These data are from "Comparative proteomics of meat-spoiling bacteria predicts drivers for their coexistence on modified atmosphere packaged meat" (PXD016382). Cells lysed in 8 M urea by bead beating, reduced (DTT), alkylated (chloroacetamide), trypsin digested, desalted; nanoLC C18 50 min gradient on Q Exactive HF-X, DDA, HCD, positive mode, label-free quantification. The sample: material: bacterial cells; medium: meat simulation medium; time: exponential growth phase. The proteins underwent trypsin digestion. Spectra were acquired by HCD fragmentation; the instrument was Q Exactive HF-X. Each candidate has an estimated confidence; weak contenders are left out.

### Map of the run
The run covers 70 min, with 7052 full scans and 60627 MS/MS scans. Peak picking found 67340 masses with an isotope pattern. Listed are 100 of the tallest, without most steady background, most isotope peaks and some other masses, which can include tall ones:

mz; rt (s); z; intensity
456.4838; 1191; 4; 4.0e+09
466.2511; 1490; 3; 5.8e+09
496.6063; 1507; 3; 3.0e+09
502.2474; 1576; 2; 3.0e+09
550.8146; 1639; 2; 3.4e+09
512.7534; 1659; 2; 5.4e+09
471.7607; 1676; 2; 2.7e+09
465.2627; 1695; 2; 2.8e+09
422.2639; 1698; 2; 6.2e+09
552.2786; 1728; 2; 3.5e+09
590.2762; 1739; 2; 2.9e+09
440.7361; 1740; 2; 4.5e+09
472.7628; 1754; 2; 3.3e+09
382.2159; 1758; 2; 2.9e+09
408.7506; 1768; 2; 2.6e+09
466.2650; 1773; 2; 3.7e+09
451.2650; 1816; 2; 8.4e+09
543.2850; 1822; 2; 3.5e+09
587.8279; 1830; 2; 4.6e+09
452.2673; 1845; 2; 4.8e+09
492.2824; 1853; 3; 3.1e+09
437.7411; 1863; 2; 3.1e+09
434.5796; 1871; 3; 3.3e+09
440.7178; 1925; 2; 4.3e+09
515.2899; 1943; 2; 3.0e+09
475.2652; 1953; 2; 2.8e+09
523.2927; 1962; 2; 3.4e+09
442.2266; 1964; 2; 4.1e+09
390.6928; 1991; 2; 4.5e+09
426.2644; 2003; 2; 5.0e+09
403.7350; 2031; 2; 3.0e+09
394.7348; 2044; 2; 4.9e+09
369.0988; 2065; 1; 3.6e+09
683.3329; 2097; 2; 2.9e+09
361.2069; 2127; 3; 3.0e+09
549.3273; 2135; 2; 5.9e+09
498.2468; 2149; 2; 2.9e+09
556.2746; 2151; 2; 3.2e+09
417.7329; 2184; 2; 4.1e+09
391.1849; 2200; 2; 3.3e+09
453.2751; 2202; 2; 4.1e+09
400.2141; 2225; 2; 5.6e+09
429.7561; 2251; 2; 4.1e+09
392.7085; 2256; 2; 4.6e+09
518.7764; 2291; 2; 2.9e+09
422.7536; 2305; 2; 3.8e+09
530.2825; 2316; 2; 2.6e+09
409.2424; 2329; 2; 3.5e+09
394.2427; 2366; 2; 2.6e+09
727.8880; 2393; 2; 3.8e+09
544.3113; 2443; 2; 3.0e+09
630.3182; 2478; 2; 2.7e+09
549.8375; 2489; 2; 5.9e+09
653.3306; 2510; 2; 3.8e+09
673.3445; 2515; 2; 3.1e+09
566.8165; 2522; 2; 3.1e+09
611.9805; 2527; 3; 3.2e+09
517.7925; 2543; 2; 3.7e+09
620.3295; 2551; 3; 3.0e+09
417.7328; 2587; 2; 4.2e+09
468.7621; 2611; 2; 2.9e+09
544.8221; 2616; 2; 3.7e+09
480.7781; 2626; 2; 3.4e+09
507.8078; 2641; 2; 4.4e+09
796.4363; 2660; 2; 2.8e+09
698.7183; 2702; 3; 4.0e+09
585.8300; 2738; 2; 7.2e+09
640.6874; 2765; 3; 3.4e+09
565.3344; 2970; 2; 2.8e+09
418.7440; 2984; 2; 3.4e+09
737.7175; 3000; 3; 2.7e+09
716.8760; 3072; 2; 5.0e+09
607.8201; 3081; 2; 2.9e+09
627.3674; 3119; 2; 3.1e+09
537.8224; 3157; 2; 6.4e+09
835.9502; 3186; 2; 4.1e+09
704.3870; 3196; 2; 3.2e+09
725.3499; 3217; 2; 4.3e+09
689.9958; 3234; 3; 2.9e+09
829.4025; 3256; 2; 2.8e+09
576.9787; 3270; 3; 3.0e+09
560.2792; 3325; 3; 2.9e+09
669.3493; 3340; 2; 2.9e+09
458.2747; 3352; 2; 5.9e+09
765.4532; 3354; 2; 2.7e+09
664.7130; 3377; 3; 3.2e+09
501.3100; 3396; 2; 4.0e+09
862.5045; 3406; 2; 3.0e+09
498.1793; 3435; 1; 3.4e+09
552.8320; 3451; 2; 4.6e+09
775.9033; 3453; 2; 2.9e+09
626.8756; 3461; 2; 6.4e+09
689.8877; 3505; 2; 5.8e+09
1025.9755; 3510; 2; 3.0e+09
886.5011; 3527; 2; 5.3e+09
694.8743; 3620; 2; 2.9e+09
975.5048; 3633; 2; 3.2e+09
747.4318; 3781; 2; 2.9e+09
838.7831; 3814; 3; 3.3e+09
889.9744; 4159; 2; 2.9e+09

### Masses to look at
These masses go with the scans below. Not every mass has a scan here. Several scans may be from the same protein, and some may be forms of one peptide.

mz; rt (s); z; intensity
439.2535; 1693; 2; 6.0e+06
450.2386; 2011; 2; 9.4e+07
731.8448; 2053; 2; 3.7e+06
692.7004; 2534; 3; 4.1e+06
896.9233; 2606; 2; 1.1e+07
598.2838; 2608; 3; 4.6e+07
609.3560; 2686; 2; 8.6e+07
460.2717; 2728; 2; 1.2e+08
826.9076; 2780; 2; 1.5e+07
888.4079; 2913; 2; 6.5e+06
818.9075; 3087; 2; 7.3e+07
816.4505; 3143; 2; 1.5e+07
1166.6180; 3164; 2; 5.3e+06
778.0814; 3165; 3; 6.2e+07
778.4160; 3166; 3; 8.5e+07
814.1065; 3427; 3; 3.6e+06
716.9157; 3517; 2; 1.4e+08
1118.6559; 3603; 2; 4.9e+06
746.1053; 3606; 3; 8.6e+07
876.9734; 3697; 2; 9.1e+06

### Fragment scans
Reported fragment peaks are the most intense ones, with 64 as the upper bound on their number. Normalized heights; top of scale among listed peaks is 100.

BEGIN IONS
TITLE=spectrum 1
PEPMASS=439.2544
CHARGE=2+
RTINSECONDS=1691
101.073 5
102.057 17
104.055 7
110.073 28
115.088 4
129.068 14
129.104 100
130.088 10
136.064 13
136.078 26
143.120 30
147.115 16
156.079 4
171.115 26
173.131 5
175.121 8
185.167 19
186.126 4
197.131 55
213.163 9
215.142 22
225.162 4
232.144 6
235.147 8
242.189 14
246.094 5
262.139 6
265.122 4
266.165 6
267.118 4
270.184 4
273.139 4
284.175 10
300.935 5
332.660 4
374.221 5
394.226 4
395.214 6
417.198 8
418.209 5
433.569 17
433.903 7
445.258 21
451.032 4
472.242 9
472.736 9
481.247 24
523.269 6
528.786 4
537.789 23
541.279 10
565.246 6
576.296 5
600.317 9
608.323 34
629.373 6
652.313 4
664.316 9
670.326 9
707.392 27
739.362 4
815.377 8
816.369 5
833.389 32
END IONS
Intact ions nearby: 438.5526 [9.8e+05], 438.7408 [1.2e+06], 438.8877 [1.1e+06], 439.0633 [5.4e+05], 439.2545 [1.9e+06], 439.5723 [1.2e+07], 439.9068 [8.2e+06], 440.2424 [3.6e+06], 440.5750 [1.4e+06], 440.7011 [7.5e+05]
Putative peptide: AVVYAAQR 0.98
From: UDP-N-acetylglucosamine--N-acetylmuramyl-(pentapeptide) pyrophosphoryl-undecaprenol N-acetylglucosamine transferase (murG, A0AB35FYG8)
Ions assigned: y1 at 175.12; y3 at 374.22; y4 at 445.26; y5 at 608.32; y6 at 707.39; b2 at 171.12; b3 at 270.18; a2 at 143.12; a3 at 242.19; imm(Q) at 101.07; imm(Y) at 136.08

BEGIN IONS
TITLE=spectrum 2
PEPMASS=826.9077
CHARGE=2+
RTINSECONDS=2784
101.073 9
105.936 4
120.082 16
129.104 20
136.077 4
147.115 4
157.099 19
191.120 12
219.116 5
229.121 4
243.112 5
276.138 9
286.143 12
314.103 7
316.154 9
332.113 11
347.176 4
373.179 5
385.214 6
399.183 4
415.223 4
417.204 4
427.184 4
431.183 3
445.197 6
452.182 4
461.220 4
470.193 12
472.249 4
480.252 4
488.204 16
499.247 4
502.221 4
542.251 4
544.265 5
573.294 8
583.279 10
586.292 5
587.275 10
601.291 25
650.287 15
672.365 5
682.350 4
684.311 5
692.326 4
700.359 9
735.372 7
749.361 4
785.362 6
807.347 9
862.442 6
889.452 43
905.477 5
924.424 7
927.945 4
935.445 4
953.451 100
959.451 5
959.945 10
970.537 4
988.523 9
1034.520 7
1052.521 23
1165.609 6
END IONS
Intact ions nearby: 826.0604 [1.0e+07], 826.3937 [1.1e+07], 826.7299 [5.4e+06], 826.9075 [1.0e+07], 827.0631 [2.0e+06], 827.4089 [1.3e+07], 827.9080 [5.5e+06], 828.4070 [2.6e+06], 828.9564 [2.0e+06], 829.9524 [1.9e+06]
Putative peptide: GVESDIVPATGM(ox)AFDK 0.99
From: UDP-N-acetylglucosamine--N-acetylmuramyl-(pentapeptide) pyrophosphoryl-undecaprenol N-acetylglucosamine transferase (murG, A0AB35FYG8)
Ions assigned: y1 at 147.12; y4 at 480.25; y6 at 684.31; y7 at 785.36; y9 at 953.45; y10 at 1052.52; y11 at 1165.61; b2 at 157.10; b3 at 286.14; b4 at 373.18; b5 at 488.20; b6 at 601.29; b7 at 700.36; y9-CH4SO at 889.45; y9-H2O at 935.45; y10-CH4SO at 988.52; y10-H2O at 1034.52; b5-H2O at 470.19; b6-H2O at 583.28; b7-H2O at 682.35; a2 at 129.10; a6 at 573.29; a7 at 672.37; int AF-CO at 191.12; int AF at 219.12; int VE at 229.12; int ESD-H2O at 314.10; int VES at 316.15; int ESD at 332.11; int SDIV at 415.22; int VESD at 431.18; int ESDI at 445.20; imm(F) at 120.08

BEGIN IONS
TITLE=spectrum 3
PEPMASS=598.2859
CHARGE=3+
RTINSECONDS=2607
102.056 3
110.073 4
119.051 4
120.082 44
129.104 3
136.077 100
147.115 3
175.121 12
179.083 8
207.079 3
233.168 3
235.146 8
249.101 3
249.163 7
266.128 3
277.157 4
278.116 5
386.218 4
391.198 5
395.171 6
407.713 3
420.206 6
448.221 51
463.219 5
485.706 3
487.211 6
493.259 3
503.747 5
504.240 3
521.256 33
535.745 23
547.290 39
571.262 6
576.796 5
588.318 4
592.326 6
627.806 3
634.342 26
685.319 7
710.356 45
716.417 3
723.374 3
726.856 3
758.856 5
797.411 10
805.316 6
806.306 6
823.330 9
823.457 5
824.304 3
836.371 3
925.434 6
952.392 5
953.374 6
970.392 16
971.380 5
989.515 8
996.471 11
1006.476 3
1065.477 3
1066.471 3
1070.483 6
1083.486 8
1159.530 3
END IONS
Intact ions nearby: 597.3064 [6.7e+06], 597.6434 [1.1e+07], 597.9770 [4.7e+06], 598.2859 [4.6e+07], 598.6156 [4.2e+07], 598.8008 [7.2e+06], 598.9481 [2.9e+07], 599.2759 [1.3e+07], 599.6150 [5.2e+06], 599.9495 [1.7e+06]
Putative peptide: QHEPDSEFLYVGSER 0.99
From: UDP-N-acetylglucosamine--N-acetylmuramyl-(pentapeptide) pyrophosphoryl-undecaprenol N-acetylglucosamine transferase (murG, A0AB35FYG8)
Ions assigned: y1 at 175.12; y3 at 391.20; y4 at 448.22; y5 at 547.29; y6 at 710.36; b2 at 266.13; b3 at 395.17; b7 at 823.33; b8 at 970.39; b8²⁺ at 485.71; b9 at 1083.49; b2-NH3 at 249.10; b7-H2O at 805.32; b7-NH3 at 806.31; b8-H2O at 952.39; b8-NH3 at 953.37; b9-H2O at 1065.48; b9-NH3 at 1066.47; int LY-CO at 249.16; int LY at 277.16; imm(E) at 102.06; imm(H) at 110.07; imm(F) at 120.08; imm(Y) at 136.08

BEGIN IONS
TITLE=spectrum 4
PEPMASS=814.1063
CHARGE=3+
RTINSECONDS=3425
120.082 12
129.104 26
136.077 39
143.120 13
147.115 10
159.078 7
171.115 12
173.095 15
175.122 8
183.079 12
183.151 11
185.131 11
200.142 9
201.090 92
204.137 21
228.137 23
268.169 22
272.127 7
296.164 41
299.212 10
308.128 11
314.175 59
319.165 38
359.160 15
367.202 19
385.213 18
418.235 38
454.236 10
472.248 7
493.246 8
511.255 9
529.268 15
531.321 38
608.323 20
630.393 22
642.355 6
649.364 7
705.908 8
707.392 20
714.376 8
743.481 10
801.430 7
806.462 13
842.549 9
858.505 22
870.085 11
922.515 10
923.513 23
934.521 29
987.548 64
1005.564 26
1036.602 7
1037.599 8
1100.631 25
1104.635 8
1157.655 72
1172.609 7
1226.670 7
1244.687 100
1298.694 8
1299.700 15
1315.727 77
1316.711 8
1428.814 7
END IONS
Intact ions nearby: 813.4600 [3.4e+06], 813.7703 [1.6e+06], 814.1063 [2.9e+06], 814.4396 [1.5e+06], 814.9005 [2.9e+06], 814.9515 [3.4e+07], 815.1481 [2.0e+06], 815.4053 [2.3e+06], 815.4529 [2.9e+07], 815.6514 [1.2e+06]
Putative peptide: DFKPDVVVGTGGYVAGAVVYAAQR selected as M+1 0.90
From: UDP-N-acetylglucosamine--N-acetylmuramyl-(pentapeptide) pyrophosphoryl-undecaprenol N-acetylglucosamine transferase (murG, A0AB35FYG8)
Ions assigned: y1 at 175.12; y5 at 608.32; y6 at 707.39; y7 at 806.46; y9 at 934.52; y10 at 1005.56; y11 at 1104.64; b7 at 801.43; b12 at 1172.61; imm(F) at 120.08; imm(Y) at 136.08

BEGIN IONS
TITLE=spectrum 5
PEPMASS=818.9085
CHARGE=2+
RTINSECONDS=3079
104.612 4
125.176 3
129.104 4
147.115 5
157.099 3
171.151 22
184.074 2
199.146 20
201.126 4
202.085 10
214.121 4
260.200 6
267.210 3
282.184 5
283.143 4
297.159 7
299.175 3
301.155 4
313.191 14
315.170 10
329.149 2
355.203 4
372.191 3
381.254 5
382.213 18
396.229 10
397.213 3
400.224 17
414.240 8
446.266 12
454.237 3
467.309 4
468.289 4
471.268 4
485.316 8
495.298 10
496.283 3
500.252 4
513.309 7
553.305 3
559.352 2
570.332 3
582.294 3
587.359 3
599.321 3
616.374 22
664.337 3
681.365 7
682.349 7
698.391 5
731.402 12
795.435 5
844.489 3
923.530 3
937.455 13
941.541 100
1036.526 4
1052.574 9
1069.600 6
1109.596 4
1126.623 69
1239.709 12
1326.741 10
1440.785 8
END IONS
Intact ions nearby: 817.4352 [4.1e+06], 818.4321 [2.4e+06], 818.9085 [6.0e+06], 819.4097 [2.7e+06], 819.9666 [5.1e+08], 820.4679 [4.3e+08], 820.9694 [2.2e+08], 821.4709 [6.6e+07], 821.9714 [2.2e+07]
Compared with scan 2, this peptide measures about 16.00 Da lighter. The peaks in common include that scan's b2 and y1. Shifted by that mass: that scan's y9 to 937.46, y10 to 1036.53.
Putative peptide: GVESDIVPATGMAFDK 0.90
From: UDP-N-acetylglucosamine--N-acetylmuramyl-(pentapeptide) pyrophosphoryl-undecaprenol N-acetylglucosamine transferase (murG, A0AB35FYG8)
Ions assigned: y1 at 147.12; y9 at 937.46; y10 at 1036.53; b2 at 157.10; b7-H2O at 682.35; a2 at 129.10

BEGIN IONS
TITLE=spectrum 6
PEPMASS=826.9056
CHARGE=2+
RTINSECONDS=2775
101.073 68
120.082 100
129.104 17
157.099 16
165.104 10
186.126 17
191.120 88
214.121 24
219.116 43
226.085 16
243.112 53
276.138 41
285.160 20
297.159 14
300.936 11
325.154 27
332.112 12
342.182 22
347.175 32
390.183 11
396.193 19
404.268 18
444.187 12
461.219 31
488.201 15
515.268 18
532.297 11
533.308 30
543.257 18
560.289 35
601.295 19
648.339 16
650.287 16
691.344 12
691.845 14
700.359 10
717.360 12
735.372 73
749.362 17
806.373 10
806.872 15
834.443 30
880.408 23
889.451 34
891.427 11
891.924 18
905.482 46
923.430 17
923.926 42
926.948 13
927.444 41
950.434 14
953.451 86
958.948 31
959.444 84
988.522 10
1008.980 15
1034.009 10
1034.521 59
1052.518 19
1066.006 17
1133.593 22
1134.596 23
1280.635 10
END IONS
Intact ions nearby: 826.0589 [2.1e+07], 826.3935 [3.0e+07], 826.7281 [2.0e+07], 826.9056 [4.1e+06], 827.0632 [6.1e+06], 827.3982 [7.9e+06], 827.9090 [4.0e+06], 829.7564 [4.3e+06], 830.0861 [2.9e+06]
Same precursor as scan 2 and at about the same time. Shared peaks include scan 2's b2, b5, b6, b7, y9 and y10.
Putative peptide: GVESDIVPATGM(ox)AFDK 0.90
From: UDP-N-acetylglucosamine--N-acetylmuramyl-(pentapeptide) pyrophosphoryl-undecaprenol N-acetylglucosamine transferase (murG, A0AB35FYG8)
Ions assigned: y9 at 953.45; y10 at 1052.52; y12 at 1280.64; b2 at 157.10; b5 at 488.20; b6 at 601.30; b7 at 700.36; y9-CH4SO at 889.45; y10-CH4SO at 988.52; a2 at 129.10; imm(F) at 120.08

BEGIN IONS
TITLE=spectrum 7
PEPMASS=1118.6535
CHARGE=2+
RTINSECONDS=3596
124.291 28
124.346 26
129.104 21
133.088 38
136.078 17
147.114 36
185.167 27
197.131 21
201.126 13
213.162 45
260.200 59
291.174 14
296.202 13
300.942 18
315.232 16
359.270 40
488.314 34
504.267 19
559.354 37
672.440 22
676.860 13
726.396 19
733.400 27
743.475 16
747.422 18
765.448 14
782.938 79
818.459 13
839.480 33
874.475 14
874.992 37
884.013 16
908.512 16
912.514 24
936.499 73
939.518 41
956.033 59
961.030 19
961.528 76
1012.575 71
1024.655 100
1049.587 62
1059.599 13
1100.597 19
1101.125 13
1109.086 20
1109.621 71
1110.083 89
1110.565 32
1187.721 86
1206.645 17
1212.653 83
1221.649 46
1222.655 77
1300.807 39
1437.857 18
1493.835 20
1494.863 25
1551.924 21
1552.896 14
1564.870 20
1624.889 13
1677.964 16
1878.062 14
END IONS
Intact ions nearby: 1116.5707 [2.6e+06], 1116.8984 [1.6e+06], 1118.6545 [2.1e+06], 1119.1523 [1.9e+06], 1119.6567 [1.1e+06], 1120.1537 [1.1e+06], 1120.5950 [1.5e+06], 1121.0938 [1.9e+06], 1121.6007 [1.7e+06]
Putative peptide: VILSGGGTGGHIYPALALAEVIK 0.99
From: UDP-N-acetylglucosamine--N-acetylmuramyl-(pentapeptide) pyrophosphoryl-undecaprenol N-acetylglucosamine transferase (murG, A0AB35FYG8)
Ions assigned: y1 at 147.11; y2 at 260.20; y3 at 359.27; y4 at 488.31; y5 at 559.35; y6 at 672.44; y7 at 743.48; y10 at 1024.66; y11 at 1187.72; y12 at 1300.81; y13 at 1437.86; y15 at 1551.92; y18²⁺ at 884.01; y19²⁺ at 912.51; y20²⁺ at 956.03; y21²⁺ at 1012.58; b2 at 213.16; b11 at 936.50; b12 at 1049.59; b13 at 1212.65; b16 at 1493.84; b16²⁺ at 747.42; b17 at 1564.87; b17²⁺ at 782.94; b18 at 1677.96; b18²⁺ at 839.48; b19²⁺ at 874.99; b20²⁺ at 939.52; y1-H2O at 129.10; y16-NH3²⁺ at 818.46; a2 at 185.17; a11 at 908.51; int LS at 201.13; imm(Y) at 136.08

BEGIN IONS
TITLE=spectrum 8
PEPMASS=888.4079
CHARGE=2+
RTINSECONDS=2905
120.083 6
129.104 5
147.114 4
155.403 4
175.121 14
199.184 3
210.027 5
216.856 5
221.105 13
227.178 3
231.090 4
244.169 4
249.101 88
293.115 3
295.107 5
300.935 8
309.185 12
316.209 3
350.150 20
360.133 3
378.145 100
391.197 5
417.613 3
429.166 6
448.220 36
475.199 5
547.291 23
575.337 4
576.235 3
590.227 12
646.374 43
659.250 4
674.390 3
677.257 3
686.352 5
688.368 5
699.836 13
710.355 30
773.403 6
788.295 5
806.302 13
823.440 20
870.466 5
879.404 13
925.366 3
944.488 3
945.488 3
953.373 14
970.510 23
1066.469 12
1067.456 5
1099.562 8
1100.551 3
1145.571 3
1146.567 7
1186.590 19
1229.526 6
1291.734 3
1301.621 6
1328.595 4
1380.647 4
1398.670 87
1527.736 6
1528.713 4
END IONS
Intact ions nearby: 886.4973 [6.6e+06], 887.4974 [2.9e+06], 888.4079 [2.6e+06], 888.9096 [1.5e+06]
Relative to scan 3, the neutral mass is about 17.03 Da lighter. The peaks in common include scan 3's y1, y3, y4, y5 and y6. Shifted by that mass: that scan's b2 to 249.10, b3 to 378.15, b7 to 806.30, b8 to 953.37, b9 to 1066.47.
Putative peptide: (pyro)-QHEPDSEFLYVGSER 0.99
From: UDP-N-acetylglucosamine--N-acetylmuramyl-(pentapeptide) pyrophosphoryl-undecaprenol N-acetylglucosamine transferase (murG, A0AB35FYG8)
Ions assigned: y1 at 175.12; y3 at 391.20; y4 at 448.22; y5 at 547.29; y6 at 710.36; y7 at 823.44; y8 at 970.51; y9 at 1099.56; y10 at 1186.59; y11 at 1301.62; y12 at 1398.67; y12²⁺ at 699.84; b2 at 249.10; b3 at 378.15; b4 at 475.20; b5 at 590.23; b6 at 677.26; b7 at 806.30; b8 at 953.37; b9 at 1066.47; b10 at 1229.53; b11 at 1328.60; y12-H2O at 1380.65; b2-H2O at 231.09; b3-H2O at 360.13; b6-H2O at 659.25; b7-H2O at 788.30; a2 at 221.11; a3 at 350.15; precursor-H2O²⁺ at 879.40; int EPDS at 429.17; int PDSEF at 576.24; imm(F) at 120.08

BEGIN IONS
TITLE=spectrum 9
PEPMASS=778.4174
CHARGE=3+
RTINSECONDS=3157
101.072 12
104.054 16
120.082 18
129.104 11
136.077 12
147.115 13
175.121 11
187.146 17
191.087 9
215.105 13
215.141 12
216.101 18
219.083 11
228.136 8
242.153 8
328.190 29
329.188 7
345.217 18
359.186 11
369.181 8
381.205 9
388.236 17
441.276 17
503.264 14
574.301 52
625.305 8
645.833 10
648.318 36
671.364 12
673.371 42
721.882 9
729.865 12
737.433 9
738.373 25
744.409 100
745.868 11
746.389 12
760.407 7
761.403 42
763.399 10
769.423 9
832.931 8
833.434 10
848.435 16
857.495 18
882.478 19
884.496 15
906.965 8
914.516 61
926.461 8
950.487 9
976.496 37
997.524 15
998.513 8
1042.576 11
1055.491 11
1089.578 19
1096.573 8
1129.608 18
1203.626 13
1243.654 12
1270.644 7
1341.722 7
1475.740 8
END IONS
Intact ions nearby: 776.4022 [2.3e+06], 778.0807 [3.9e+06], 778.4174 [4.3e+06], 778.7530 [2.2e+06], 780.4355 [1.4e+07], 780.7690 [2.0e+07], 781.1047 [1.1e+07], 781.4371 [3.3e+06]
Putative peptide: RYDNVLSQLNSQGIAVADNVR selected as M+1 0.99
From: UDP-N-acetylglucosamine--N-acetylmuramyl-(pentapeptide) pyrophosphoryl-undecaprenol N-acetylglucosamine transferase (murG, A0AB35FYG8)
Ions assigned: y1 at 175.12; y3 at 388.24; y4 at 503.26; y5 at 574.30; y6 at 673.37; y7 at 744.41; y8 at 857.50; y9 at 914.52; y10 at 1042.58; y11 at 1129.61; y12 at 1243.65; b5 at 648.32; b6 at 761.40; b6²⁺ at 381.21; b7 at 848.44; b8 at 976.50; b9 at 1089.58; b10 at 1203.63; b11²⁺ at 645.83; b13 at 1475.74; b13²⁺ at 738.37; y19-NH3²⁺ at 998.51; b13-NH3²⁺ at 729.87; int SQ at 216.10; int LN at 228.14; int QL at 242.15; int LSQ at 329.19; imm(Q) at 101.07; imm(Y) at 136.08

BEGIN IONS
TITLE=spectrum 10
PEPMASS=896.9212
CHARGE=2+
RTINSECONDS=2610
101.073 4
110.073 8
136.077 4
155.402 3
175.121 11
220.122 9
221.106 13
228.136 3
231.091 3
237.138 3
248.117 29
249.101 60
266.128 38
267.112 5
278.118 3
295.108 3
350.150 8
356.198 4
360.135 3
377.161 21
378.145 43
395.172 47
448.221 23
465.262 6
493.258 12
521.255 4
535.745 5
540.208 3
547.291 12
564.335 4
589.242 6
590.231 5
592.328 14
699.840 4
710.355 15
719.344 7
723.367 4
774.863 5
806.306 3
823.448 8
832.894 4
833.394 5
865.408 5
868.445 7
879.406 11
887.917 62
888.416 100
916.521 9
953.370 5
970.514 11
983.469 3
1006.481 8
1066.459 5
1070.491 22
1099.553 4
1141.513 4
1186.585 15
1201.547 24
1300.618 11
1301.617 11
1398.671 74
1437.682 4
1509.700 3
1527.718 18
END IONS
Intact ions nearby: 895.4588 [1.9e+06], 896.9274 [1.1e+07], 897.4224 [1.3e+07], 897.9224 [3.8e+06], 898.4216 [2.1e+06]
The same neutral mass as scan 3, at another charge and at about the same time. Recurring here: that scan's b2, b3, y1, y4, y5 and y6.
Putative peptide: QHEPDSEFLYVGSER 0.99
From: UDP-N-acetylglucosamine--N-acetylmuramyl-(pentapeptide) pyrophosphoryl-undecaprenol N-acetylglucosamine transferase (murG, A0AB35FYG8)
Ions assigned: y1 at 175.12; y4 at 448.22; y5 at 547.29; y6 at 710.36; y7 at 823.45; y8 at 970.51; y9 at 1099.55; y10 at 1186.59; y11 at 1301.62; y12 at 1398.67; y12²⁺ at 699.84; y13 at 1527.72; y14²⁺ at 832.89; b2 at 266.13; b3 at 395.17; y13-H2O at 1509.70; b2-H2O at 248.12; b2-NH3 at 249.10; b3-H2O at 377.16; b3-NH3 at 378.15; b5-H2O at 589.24; b5-NH3 at 590.23; b7-NH3 at 806.31; b8-NH3 at 953.37; b9-NH3 at 1066.46; a1 at 101.07; precursor-H2O²⁺ at 887.92; precursor-NH3²⁺ at 888.42; int HE at 267.11; imm(H) at 110.07; imm(Y) at 136.08; y14²⁺ M+1 at 833.39

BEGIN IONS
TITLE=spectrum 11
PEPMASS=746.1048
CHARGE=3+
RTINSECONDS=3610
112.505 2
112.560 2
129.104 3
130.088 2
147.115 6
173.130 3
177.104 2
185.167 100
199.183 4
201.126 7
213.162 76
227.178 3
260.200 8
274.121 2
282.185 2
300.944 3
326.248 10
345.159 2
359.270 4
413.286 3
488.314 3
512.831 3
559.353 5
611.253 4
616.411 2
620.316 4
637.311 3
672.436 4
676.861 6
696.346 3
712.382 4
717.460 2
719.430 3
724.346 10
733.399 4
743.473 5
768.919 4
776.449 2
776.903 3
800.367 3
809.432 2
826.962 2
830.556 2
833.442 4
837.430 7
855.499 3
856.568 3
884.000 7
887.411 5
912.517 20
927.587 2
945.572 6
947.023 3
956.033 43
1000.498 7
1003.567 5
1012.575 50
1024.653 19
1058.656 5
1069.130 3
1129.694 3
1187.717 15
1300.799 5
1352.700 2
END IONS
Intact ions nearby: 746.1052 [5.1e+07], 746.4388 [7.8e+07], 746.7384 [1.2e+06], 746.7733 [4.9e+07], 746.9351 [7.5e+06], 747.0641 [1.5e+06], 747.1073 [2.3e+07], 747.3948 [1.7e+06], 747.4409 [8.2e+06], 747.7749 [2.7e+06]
Same neutral mass as scan 7, at another charge and at about the same time. The peaks in common include that scan's y7, y10, y11, y12, y18²⁺, y19²⁺, y20²⁺ and y21²⁺.
Putative peptide: VILSGGGTGGHIYPALALAEVIK 0.99
From: UDP-N-acetylglucosamine--N-acetylmuramyl-(pentapeptide) pyrophosphoryl-undecaprenol N-acetylglucosamine transferase (murG, A0AB35FYG8)
Ions assigned: y1 at 147.12; y2 at 260.20; y3 at 359.27; y4 at 488.31; y5 at 559.35; y6 at 672.44; y7 at 743.47; y8 at 856.57; y10 at 1024.65; y10²⁺ at 512.83; y11 at 1187.72; y12 at 1300.80; y13²⁺ at 719.43; y15²⁺ at 776.45; y17²⁺ at 855.50; y18²⁺ at 884.00; y19²⁺ at 912.52; y20²⁺ at 956.03; y21²⁺ at 1012.58; b2 at 213.16; b3 at 326.25; b4 at 413.29; y1-H2O at 129.10; y1-NH3 at 130.09; y20-H2O²⁺ at 947.02; y21-H2O²⁺ at 1003.57; a2 at 185.17; int LS-CO at 173.13; int IL-CO at 199.18; int LS at 201.13; int IL at 227.18; int PAL at 282.19

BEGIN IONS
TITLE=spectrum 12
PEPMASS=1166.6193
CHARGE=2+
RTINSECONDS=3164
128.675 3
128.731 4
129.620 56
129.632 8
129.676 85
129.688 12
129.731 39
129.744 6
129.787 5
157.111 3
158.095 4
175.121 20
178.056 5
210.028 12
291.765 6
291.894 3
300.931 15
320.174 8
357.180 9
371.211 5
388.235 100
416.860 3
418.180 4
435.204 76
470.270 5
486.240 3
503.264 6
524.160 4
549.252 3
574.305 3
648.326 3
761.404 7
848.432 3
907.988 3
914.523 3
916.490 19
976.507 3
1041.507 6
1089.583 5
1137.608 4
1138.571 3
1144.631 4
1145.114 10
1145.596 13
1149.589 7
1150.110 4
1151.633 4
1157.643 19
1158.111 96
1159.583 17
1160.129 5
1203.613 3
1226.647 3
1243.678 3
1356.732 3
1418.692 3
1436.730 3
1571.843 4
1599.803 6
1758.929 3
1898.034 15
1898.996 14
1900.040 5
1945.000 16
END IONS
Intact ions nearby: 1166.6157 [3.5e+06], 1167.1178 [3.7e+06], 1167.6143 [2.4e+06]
Putative peptide: RYDNVLSQLNSQGIAVADNVR 0.99
From: UDP-N-acetylglucosamine--N-acetylmuramyl-(pentapeptide) pyrophosphoryl-undecaprenol N-acetylglucosamine transferase (murG, A0AB35FYG8)
Ions assigned: y1 at 175.12; y3 at 388.24; y4 at 503.26; y5 at 574.31; y9 at 914.52; y13 at 1356.73; y15 at 1571.84; y18 at 1898.03; b2 at 320.17; b3 at 435.20; b4 at 549.25; b5 at 648.33; b6 at 761.40; b7 at 848.43; b8 at 976.51; b9 at 1089.58; b10 at 1203.61; b12 at 1418.69; b16 at 1758.93; b18 at 1945.00; y1-H2O at 157.11; y1-NH3 at 158.10; y3-NH3 at 371.21; y4-NH3 at 486.24; y12-NH3 at 1226.65; b3-NH3 at 418.18; precursor-NH3²⁺ at 1158.11; int AVAD at 357.18

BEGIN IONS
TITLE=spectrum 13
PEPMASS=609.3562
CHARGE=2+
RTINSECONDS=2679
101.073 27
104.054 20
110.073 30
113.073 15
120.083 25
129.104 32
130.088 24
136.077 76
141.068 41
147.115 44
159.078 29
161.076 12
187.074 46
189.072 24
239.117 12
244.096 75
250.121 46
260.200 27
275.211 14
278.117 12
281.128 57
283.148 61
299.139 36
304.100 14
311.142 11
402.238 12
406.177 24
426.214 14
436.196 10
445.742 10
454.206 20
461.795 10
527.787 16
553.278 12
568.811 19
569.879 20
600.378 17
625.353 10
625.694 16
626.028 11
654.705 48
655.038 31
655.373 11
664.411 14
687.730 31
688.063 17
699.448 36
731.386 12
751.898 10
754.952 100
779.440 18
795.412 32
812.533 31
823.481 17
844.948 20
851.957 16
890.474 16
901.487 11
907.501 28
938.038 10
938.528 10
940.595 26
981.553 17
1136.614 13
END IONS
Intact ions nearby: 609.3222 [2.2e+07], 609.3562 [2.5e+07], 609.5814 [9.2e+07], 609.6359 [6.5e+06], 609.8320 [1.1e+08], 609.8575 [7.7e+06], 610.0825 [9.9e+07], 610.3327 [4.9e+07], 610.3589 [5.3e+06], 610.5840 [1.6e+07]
Putative peptide: NYQIVVVTGPK 0.99
From: UDP-N-acetylglucosamine--N-acetylmuramyl-(pentapeptide) pyrophosphoryl-undecaprenol N-acetylglucosamine transferase (murG, A0AB35FYG8)
Ions assigned: y1 at 147.12; y4 at 402.24; y6 at 600.38; y7 at 699.45; y8 at 812.53; y9 at 940.60; b2 at 278.12; b3 at 406.18; y1-H2O at 129.10; y1-NH3 at 130.09; y9-H2O²⁺ at 461.80; a2 at 250.12; imm(Q) at 101.07; imm(Y) at 136.08

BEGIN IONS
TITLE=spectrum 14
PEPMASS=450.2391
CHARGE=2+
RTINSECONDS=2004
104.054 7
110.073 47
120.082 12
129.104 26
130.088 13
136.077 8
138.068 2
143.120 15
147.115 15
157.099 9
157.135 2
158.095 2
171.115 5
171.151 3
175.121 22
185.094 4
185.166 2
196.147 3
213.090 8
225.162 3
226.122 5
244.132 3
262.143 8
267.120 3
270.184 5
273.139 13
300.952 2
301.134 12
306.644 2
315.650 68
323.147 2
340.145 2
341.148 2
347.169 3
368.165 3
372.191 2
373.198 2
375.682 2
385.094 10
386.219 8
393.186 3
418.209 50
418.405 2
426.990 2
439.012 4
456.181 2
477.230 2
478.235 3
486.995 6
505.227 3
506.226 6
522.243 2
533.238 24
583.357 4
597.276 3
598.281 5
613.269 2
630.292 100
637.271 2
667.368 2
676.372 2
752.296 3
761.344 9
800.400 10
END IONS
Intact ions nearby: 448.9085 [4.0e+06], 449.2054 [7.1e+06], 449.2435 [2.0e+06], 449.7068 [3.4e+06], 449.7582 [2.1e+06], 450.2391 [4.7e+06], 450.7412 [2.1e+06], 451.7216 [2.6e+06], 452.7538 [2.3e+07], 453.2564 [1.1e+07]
Putative peptide: VGIPDAGDR 0.99
From: UDP-N-acetylglucosamine--N-acetylmuramyl-(pentapeptide) pyrophosphoryl-undecaprenol N-acetylglucosamine transferase (murG, A0AB35FYG8)
Ions assigned: y1 at 175.12; y3 at 347.17; y4 at 418.21; y5 at 533.24; y5²⁺ at 267.12; y6 at 630.29; y6²⁺ at 315.65; y7²⁺ at 372.19; y8 at 800.40; b2 at 157.10; b3 at 270.18; y1-NH3 at 158.10; y6-NH3 at 613.27; y6-H2O²⁺ at 306.64; a2 at 129.10; int GI-CO at 143.12; int GI at 171.12; int PD-CO at 185.09; int PD at 213.09; int PDAG at 341.15; int PDAGD at 456.18

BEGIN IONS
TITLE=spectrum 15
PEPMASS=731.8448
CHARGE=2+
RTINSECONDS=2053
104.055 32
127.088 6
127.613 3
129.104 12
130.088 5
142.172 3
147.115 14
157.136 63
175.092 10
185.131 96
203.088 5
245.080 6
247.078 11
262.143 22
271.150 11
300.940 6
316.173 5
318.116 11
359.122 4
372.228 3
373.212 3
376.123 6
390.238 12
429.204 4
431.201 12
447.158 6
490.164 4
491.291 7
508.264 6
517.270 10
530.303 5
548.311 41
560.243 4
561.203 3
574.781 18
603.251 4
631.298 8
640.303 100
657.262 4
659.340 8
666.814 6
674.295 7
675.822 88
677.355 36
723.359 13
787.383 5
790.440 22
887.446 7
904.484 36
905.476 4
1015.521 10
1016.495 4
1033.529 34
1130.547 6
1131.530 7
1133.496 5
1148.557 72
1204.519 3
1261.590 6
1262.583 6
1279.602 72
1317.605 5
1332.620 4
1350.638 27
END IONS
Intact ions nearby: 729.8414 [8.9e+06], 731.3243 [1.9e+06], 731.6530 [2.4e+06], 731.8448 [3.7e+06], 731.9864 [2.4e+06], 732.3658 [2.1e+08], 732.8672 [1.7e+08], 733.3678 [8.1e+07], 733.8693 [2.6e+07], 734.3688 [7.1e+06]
Putative peptide: no reliable match

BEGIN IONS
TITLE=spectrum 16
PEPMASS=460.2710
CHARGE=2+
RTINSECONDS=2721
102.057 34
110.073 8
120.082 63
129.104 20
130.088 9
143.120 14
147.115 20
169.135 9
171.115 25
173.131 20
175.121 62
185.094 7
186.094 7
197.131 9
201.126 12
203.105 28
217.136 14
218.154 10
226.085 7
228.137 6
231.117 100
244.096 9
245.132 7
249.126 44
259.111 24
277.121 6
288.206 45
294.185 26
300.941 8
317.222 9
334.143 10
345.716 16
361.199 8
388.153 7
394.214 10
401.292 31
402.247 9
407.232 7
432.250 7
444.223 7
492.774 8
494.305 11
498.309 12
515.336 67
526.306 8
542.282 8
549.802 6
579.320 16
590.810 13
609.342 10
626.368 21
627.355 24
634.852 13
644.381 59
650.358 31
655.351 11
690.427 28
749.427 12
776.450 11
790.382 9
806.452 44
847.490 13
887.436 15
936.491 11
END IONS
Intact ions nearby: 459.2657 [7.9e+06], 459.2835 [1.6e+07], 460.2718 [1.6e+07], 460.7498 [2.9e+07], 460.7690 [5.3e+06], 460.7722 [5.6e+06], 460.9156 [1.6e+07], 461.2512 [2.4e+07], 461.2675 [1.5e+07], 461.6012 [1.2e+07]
Putative peptide: IGVAFDVAK 0.99
From: UDP-N-acetylglucosamine--N-acetylmuramyl-(pentapeptide) pyrophosphoryl-undecaprenol N-acetylglucosamine transferase (murG, A0AB35FYG8)
Ions assigned: y1 at 147.12; y2 at 218.15; y3 at 317.22; y4 at 432.25; y5 at 579.32; y6 at 650.36; y7 at 749.43; y8 at 806.45; b2 at 171.12; y1-H2O at 129.10; y1-NH3 at 130.09; y2-NH3 at 201.13; a2 at 143.12; int GVA at 228.14; int AFD at 334.14; imm(F) at 120.08

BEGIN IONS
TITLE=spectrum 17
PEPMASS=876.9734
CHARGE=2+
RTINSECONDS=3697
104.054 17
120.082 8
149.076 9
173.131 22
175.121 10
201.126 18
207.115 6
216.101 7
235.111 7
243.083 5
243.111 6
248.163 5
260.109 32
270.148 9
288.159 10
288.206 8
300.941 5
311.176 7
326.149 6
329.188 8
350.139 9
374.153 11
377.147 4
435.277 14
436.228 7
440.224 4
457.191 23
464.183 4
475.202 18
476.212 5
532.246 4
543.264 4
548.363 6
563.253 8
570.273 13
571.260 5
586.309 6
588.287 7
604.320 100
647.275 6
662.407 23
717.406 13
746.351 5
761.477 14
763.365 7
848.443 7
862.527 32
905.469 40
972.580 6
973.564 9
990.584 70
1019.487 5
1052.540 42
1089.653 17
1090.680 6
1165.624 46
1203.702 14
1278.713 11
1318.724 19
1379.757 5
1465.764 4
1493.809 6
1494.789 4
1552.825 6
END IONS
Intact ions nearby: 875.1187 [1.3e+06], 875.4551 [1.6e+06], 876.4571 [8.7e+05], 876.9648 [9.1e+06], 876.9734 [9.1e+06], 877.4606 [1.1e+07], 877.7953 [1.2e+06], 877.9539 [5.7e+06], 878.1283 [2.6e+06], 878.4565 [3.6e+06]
Putative peptide: SLSFDNVQTVNLFLR 0.90
From: UDP-N-acetylglucosamine--N-acetylmuramyl-(pentapeptide) pyrophosphoryl-undecaprenol N-acetylglucosamine transferase (murG, A0AB35FYG8)
Ions assigned: y1 at 175.12; y2 at 288.21; y3 at 435.28; y4 at 548.36; y5 at 662.41; y6 at 761.48; y7 at 862.53; y8 at 990.58; y9 at 1089.65; y10 at 1203.70; y11 at 1318.72; y13 at 1552.83; b2 at 201.13; b3 at 288.16; b7 at 763.37; y8-H2O at 972.58; y8-NH3 at 973.56; b3-H2O at 270.15; b5-H2O at 532.25; b6-NH3 at 647.28; b7-NH3 at 746.35; a2 at 173.13; int VQT-H2O at 311.18; int VQT at 329.19; int SFD at 350.14; int FDN at 377.15; int SFDN at 464.18; imm(F) at 120.08
Probably co-isolated: MQNTILFGMIPAGMTK (2+, m/z 876.96): y2 at 248.16; b2 at 260.11; b3 at 374.15; y4 at 436.23; b4 at 475.20; b5 at 588.29; y6 at 604.32; y7 at 717.41; b7 at 848.44; b8 at 905.47; y10 at 1052.54; y11 at 1165.62; y12 at 1278.71; y13 at 1379.76; y14 at 1493.81

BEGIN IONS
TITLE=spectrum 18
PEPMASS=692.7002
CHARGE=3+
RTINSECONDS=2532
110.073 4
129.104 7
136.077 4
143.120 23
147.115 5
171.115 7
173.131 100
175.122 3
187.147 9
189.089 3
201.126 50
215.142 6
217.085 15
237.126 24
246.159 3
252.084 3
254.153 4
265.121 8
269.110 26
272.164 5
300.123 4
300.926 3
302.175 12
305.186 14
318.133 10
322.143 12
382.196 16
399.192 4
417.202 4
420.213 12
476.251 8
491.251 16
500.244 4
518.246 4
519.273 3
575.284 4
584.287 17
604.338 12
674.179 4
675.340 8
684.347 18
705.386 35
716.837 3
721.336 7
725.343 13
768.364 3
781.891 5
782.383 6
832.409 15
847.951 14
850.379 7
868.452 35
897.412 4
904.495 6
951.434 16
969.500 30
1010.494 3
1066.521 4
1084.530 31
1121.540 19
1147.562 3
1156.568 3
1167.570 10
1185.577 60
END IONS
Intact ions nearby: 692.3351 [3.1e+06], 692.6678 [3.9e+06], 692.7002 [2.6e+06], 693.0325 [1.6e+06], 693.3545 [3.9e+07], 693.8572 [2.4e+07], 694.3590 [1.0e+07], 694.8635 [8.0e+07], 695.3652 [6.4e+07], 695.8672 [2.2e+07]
Putative peptide: MHIPTVIHEQNSVAGVTN(deam)K 0.20; else MHIPTVIHEQN(deam)SVAGVTNK 0.10
Too few site-determining ions to place the modification firmly.
From: UDP-N-acetylglucosamine--N-acetylmuramyl-(pentapeptide) pyrophosphoryl-undecaprenol N-acetylglucosamine transferase (murG, A0AB35FYG8), if the peptide is right
Ions assigned (top candidate): y1 at 147.12; y11 at 1147.56; y16²⁺ at 847.95; y17²⁺ at 904.50; b2 at 269.11; b3 at 382.20; y1-H2O at 129.10; imm(H) at 110.07

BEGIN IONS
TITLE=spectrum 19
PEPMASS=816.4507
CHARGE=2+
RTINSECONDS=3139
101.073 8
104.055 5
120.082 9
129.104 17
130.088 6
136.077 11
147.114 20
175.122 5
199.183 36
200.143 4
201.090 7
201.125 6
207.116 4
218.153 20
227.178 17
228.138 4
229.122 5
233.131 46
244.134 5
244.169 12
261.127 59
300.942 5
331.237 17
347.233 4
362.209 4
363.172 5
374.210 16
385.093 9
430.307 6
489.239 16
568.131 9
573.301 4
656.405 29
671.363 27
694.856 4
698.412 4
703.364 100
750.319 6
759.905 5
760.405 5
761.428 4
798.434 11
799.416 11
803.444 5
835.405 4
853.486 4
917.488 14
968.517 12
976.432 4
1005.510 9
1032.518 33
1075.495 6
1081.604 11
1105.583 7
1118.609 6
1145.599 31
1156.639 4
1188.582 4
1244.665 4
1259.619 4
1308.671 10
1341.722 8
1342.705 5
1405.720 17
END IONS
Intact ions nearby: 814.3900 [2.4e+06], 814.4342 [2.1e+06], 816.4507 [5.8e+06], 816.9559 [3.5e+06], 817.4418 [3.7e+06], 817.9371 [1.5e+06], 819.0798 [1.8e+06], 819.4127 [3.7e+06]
Putative peptide: ILPYIDNM(ox)PEVLAK 0.99
From: UDP-N-acetylglucosamine--N-acetylmuramyl-(pentapeptide) pyrophosphoryl-undecaprenol N-acetylglucosamine transferase (murG, A0AB35FYG8)
Ions assigned: y1 at 147.11; y2 at 218.15; y3 at 331.24; y4 at 430.31; y6 at 656.41; y7 at 803.44; y8 at 917.49; y9 at 1032.52; y10 at 1145.60; y10²⁺ at 573.30; y11 at 1308.67; y12 at 1405.72; y12²⁺ at 703.36; y13²⁺ at 759.91; b2 at 227.18; y1-H2O at 129.10; y1-NH3 at 130.09; y2-H2O at 200.14; y2-NH3 at 201.13; y8-CH4SO at 853.49; y9-CH4SO at 968.52; y10-CH4SO at 1081.60; y11-CH4SO at 1244.67; y12-CH4SO at 1341.72; y12-CH4SO²⁺ at 671.36; y12-NH3²⁺ at 694.86; a2 at 199.18; int ID at 229.12; int PY-CO at 233.13; int PY at 261.13; int LPY at 374.21; int PYID at 489.24; int PYIDNM(ox) at 750.32; imm(M) at 104.06; imm(Y) at 136.08; y13²⁺ M+1 at 760.41

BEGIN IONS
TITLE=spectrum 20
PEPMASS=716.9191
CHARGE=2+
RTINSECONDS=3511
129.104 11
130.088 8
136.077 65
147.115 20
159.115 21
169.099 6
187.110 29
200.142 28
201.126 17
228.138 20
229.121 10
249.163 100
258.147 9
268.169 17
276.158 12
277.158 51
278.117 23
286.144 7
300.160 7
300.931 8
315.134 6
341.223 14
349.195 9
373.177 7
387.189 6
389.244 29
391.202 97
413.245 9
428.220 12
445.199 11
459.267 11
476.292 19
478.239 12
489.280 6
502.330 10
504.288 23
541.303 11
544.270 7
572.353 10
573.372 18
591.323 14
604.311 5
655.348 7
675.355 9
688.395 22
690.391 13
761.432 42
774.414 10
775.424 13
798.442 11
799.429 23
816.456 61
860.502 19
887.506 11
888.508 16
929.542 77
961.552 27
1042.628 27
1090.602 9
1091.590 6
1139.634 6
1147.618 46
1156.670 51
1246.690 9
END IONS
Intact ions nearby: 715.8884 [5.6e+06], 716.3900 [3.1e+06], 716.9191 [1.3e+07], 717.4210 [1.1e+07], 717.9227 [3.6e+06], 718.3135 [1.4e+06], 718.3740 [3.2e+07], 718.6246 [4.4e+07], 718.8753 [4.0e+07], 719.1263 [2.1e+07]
Putative peptide: LYNLIQDAILEK 0.90
From: UDP-N-acetylglucosamine--N-acetylmuramyl-(pentapeptide) pyrophosphoryl-undecaprenol N-acetylglucosamine transferase (murG, A0AB35FYG8)
Ions assigned: y1 at 147.12; y2 at 276.16; y3 at 389.24; y4 at 502.33; y5 at 573.37; y6 at 688.40; y7 at 816.46; y8 at 929.54; y9 at 1042.63; y10 at 1156.67; b2 at 277.16; b3 at 391.20; b4 at 504.29; y1-H2O at 129.10; y1-NH3 at 130.09; y2-H2O at 258.15; y7-H2O at 798.44; y7-NH3 at 799.43; y10-NH3 at 1139.63; a2 at 249.16; a4 at 476.29; int NL-CO at 200.14; int NL at 228.14; int YN at 278.12; int DAI at 300.16; int QDA at 315.13; int NLI at 341.22; int DAIL at 413.25; int IQDA at 428.22; imm(Y) at 136.08
Probably co-isolated: DITDVIVADVGASR (2+, m/z 715.89): b2 at 229.12; b4 at 445.20; y5 at 489.28; b5 at 544.27; y6 at 604.31; y7 at 675.36; y8 at 774.41; y9 at 887.51

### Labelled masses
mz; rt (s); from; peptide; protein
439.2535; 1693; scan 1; AVVYAAQR; murG
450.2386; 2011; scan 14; VGIPDAGDR; murG
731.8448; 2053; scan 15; unlabelled; -
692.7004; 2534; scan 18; MHIPTVIHEQNSVAGVTN(deam)K (only a guess); murG, if the peptide is right
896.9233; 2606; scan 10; QHEPDSEFLYVGSER; murG
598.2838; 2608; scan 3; QHEPDSEFLYVGSER; murG
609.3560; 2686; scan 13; NYQIVVVTGPK; murG
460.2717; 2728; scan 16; IGVAFDVAK; murG
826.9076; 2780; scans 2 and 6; GVESDIVPATGM(ox)AFDK; murG
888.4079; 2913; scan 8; (pyro)-QHEPDSEFLYVGSER; murG
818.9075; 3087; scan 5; GVESDIVPATGMAFDK; murG
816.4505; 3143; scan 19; ILPYIDNM(ox)PEVLAK; murG
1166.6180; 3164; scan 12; RYDNVLSQLNSQGIAVADNVR; murG
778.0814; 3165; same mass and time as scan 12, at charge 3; RYDNVLSQLNSQGIAVADNVR; murG
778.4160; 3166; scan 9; RYDNVLSQLNSQGIAVADNVR selected as M+1; murG
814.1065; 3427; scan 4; DFKPDVVVGTGGYVAGAVVYAAQR selected as M+1; murG
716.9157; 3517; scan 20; LYNLIQDAILEK; murG
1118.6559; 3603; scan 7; VILSGGGTGGHIYPALALAEVIK; murG
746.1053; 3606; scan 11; VILSGGGTGGHIYPALALAEVIK; murG
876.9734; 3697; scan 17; SLSFDNVQTVNLFLR; murG

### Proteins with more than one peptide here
- Scans 1, 2, 3, 4, 5, 6, 7, 8, 9, 10, 11, 12, 13, 14, 16, 17, 19 and 20: 12 peptides of UDP-N-acetylglucosamine--N-acetylmuramyl-(pentapeptide) pyrophosphoryl-undecaprenol N-acetylglucosamine transferase (murG, A0AB35FYG8). These scans cover residues 3-56, 65-79, 90-113, 141-149, 216-261 and 347-367 of its 369 residues. Scan 18 may belong here too.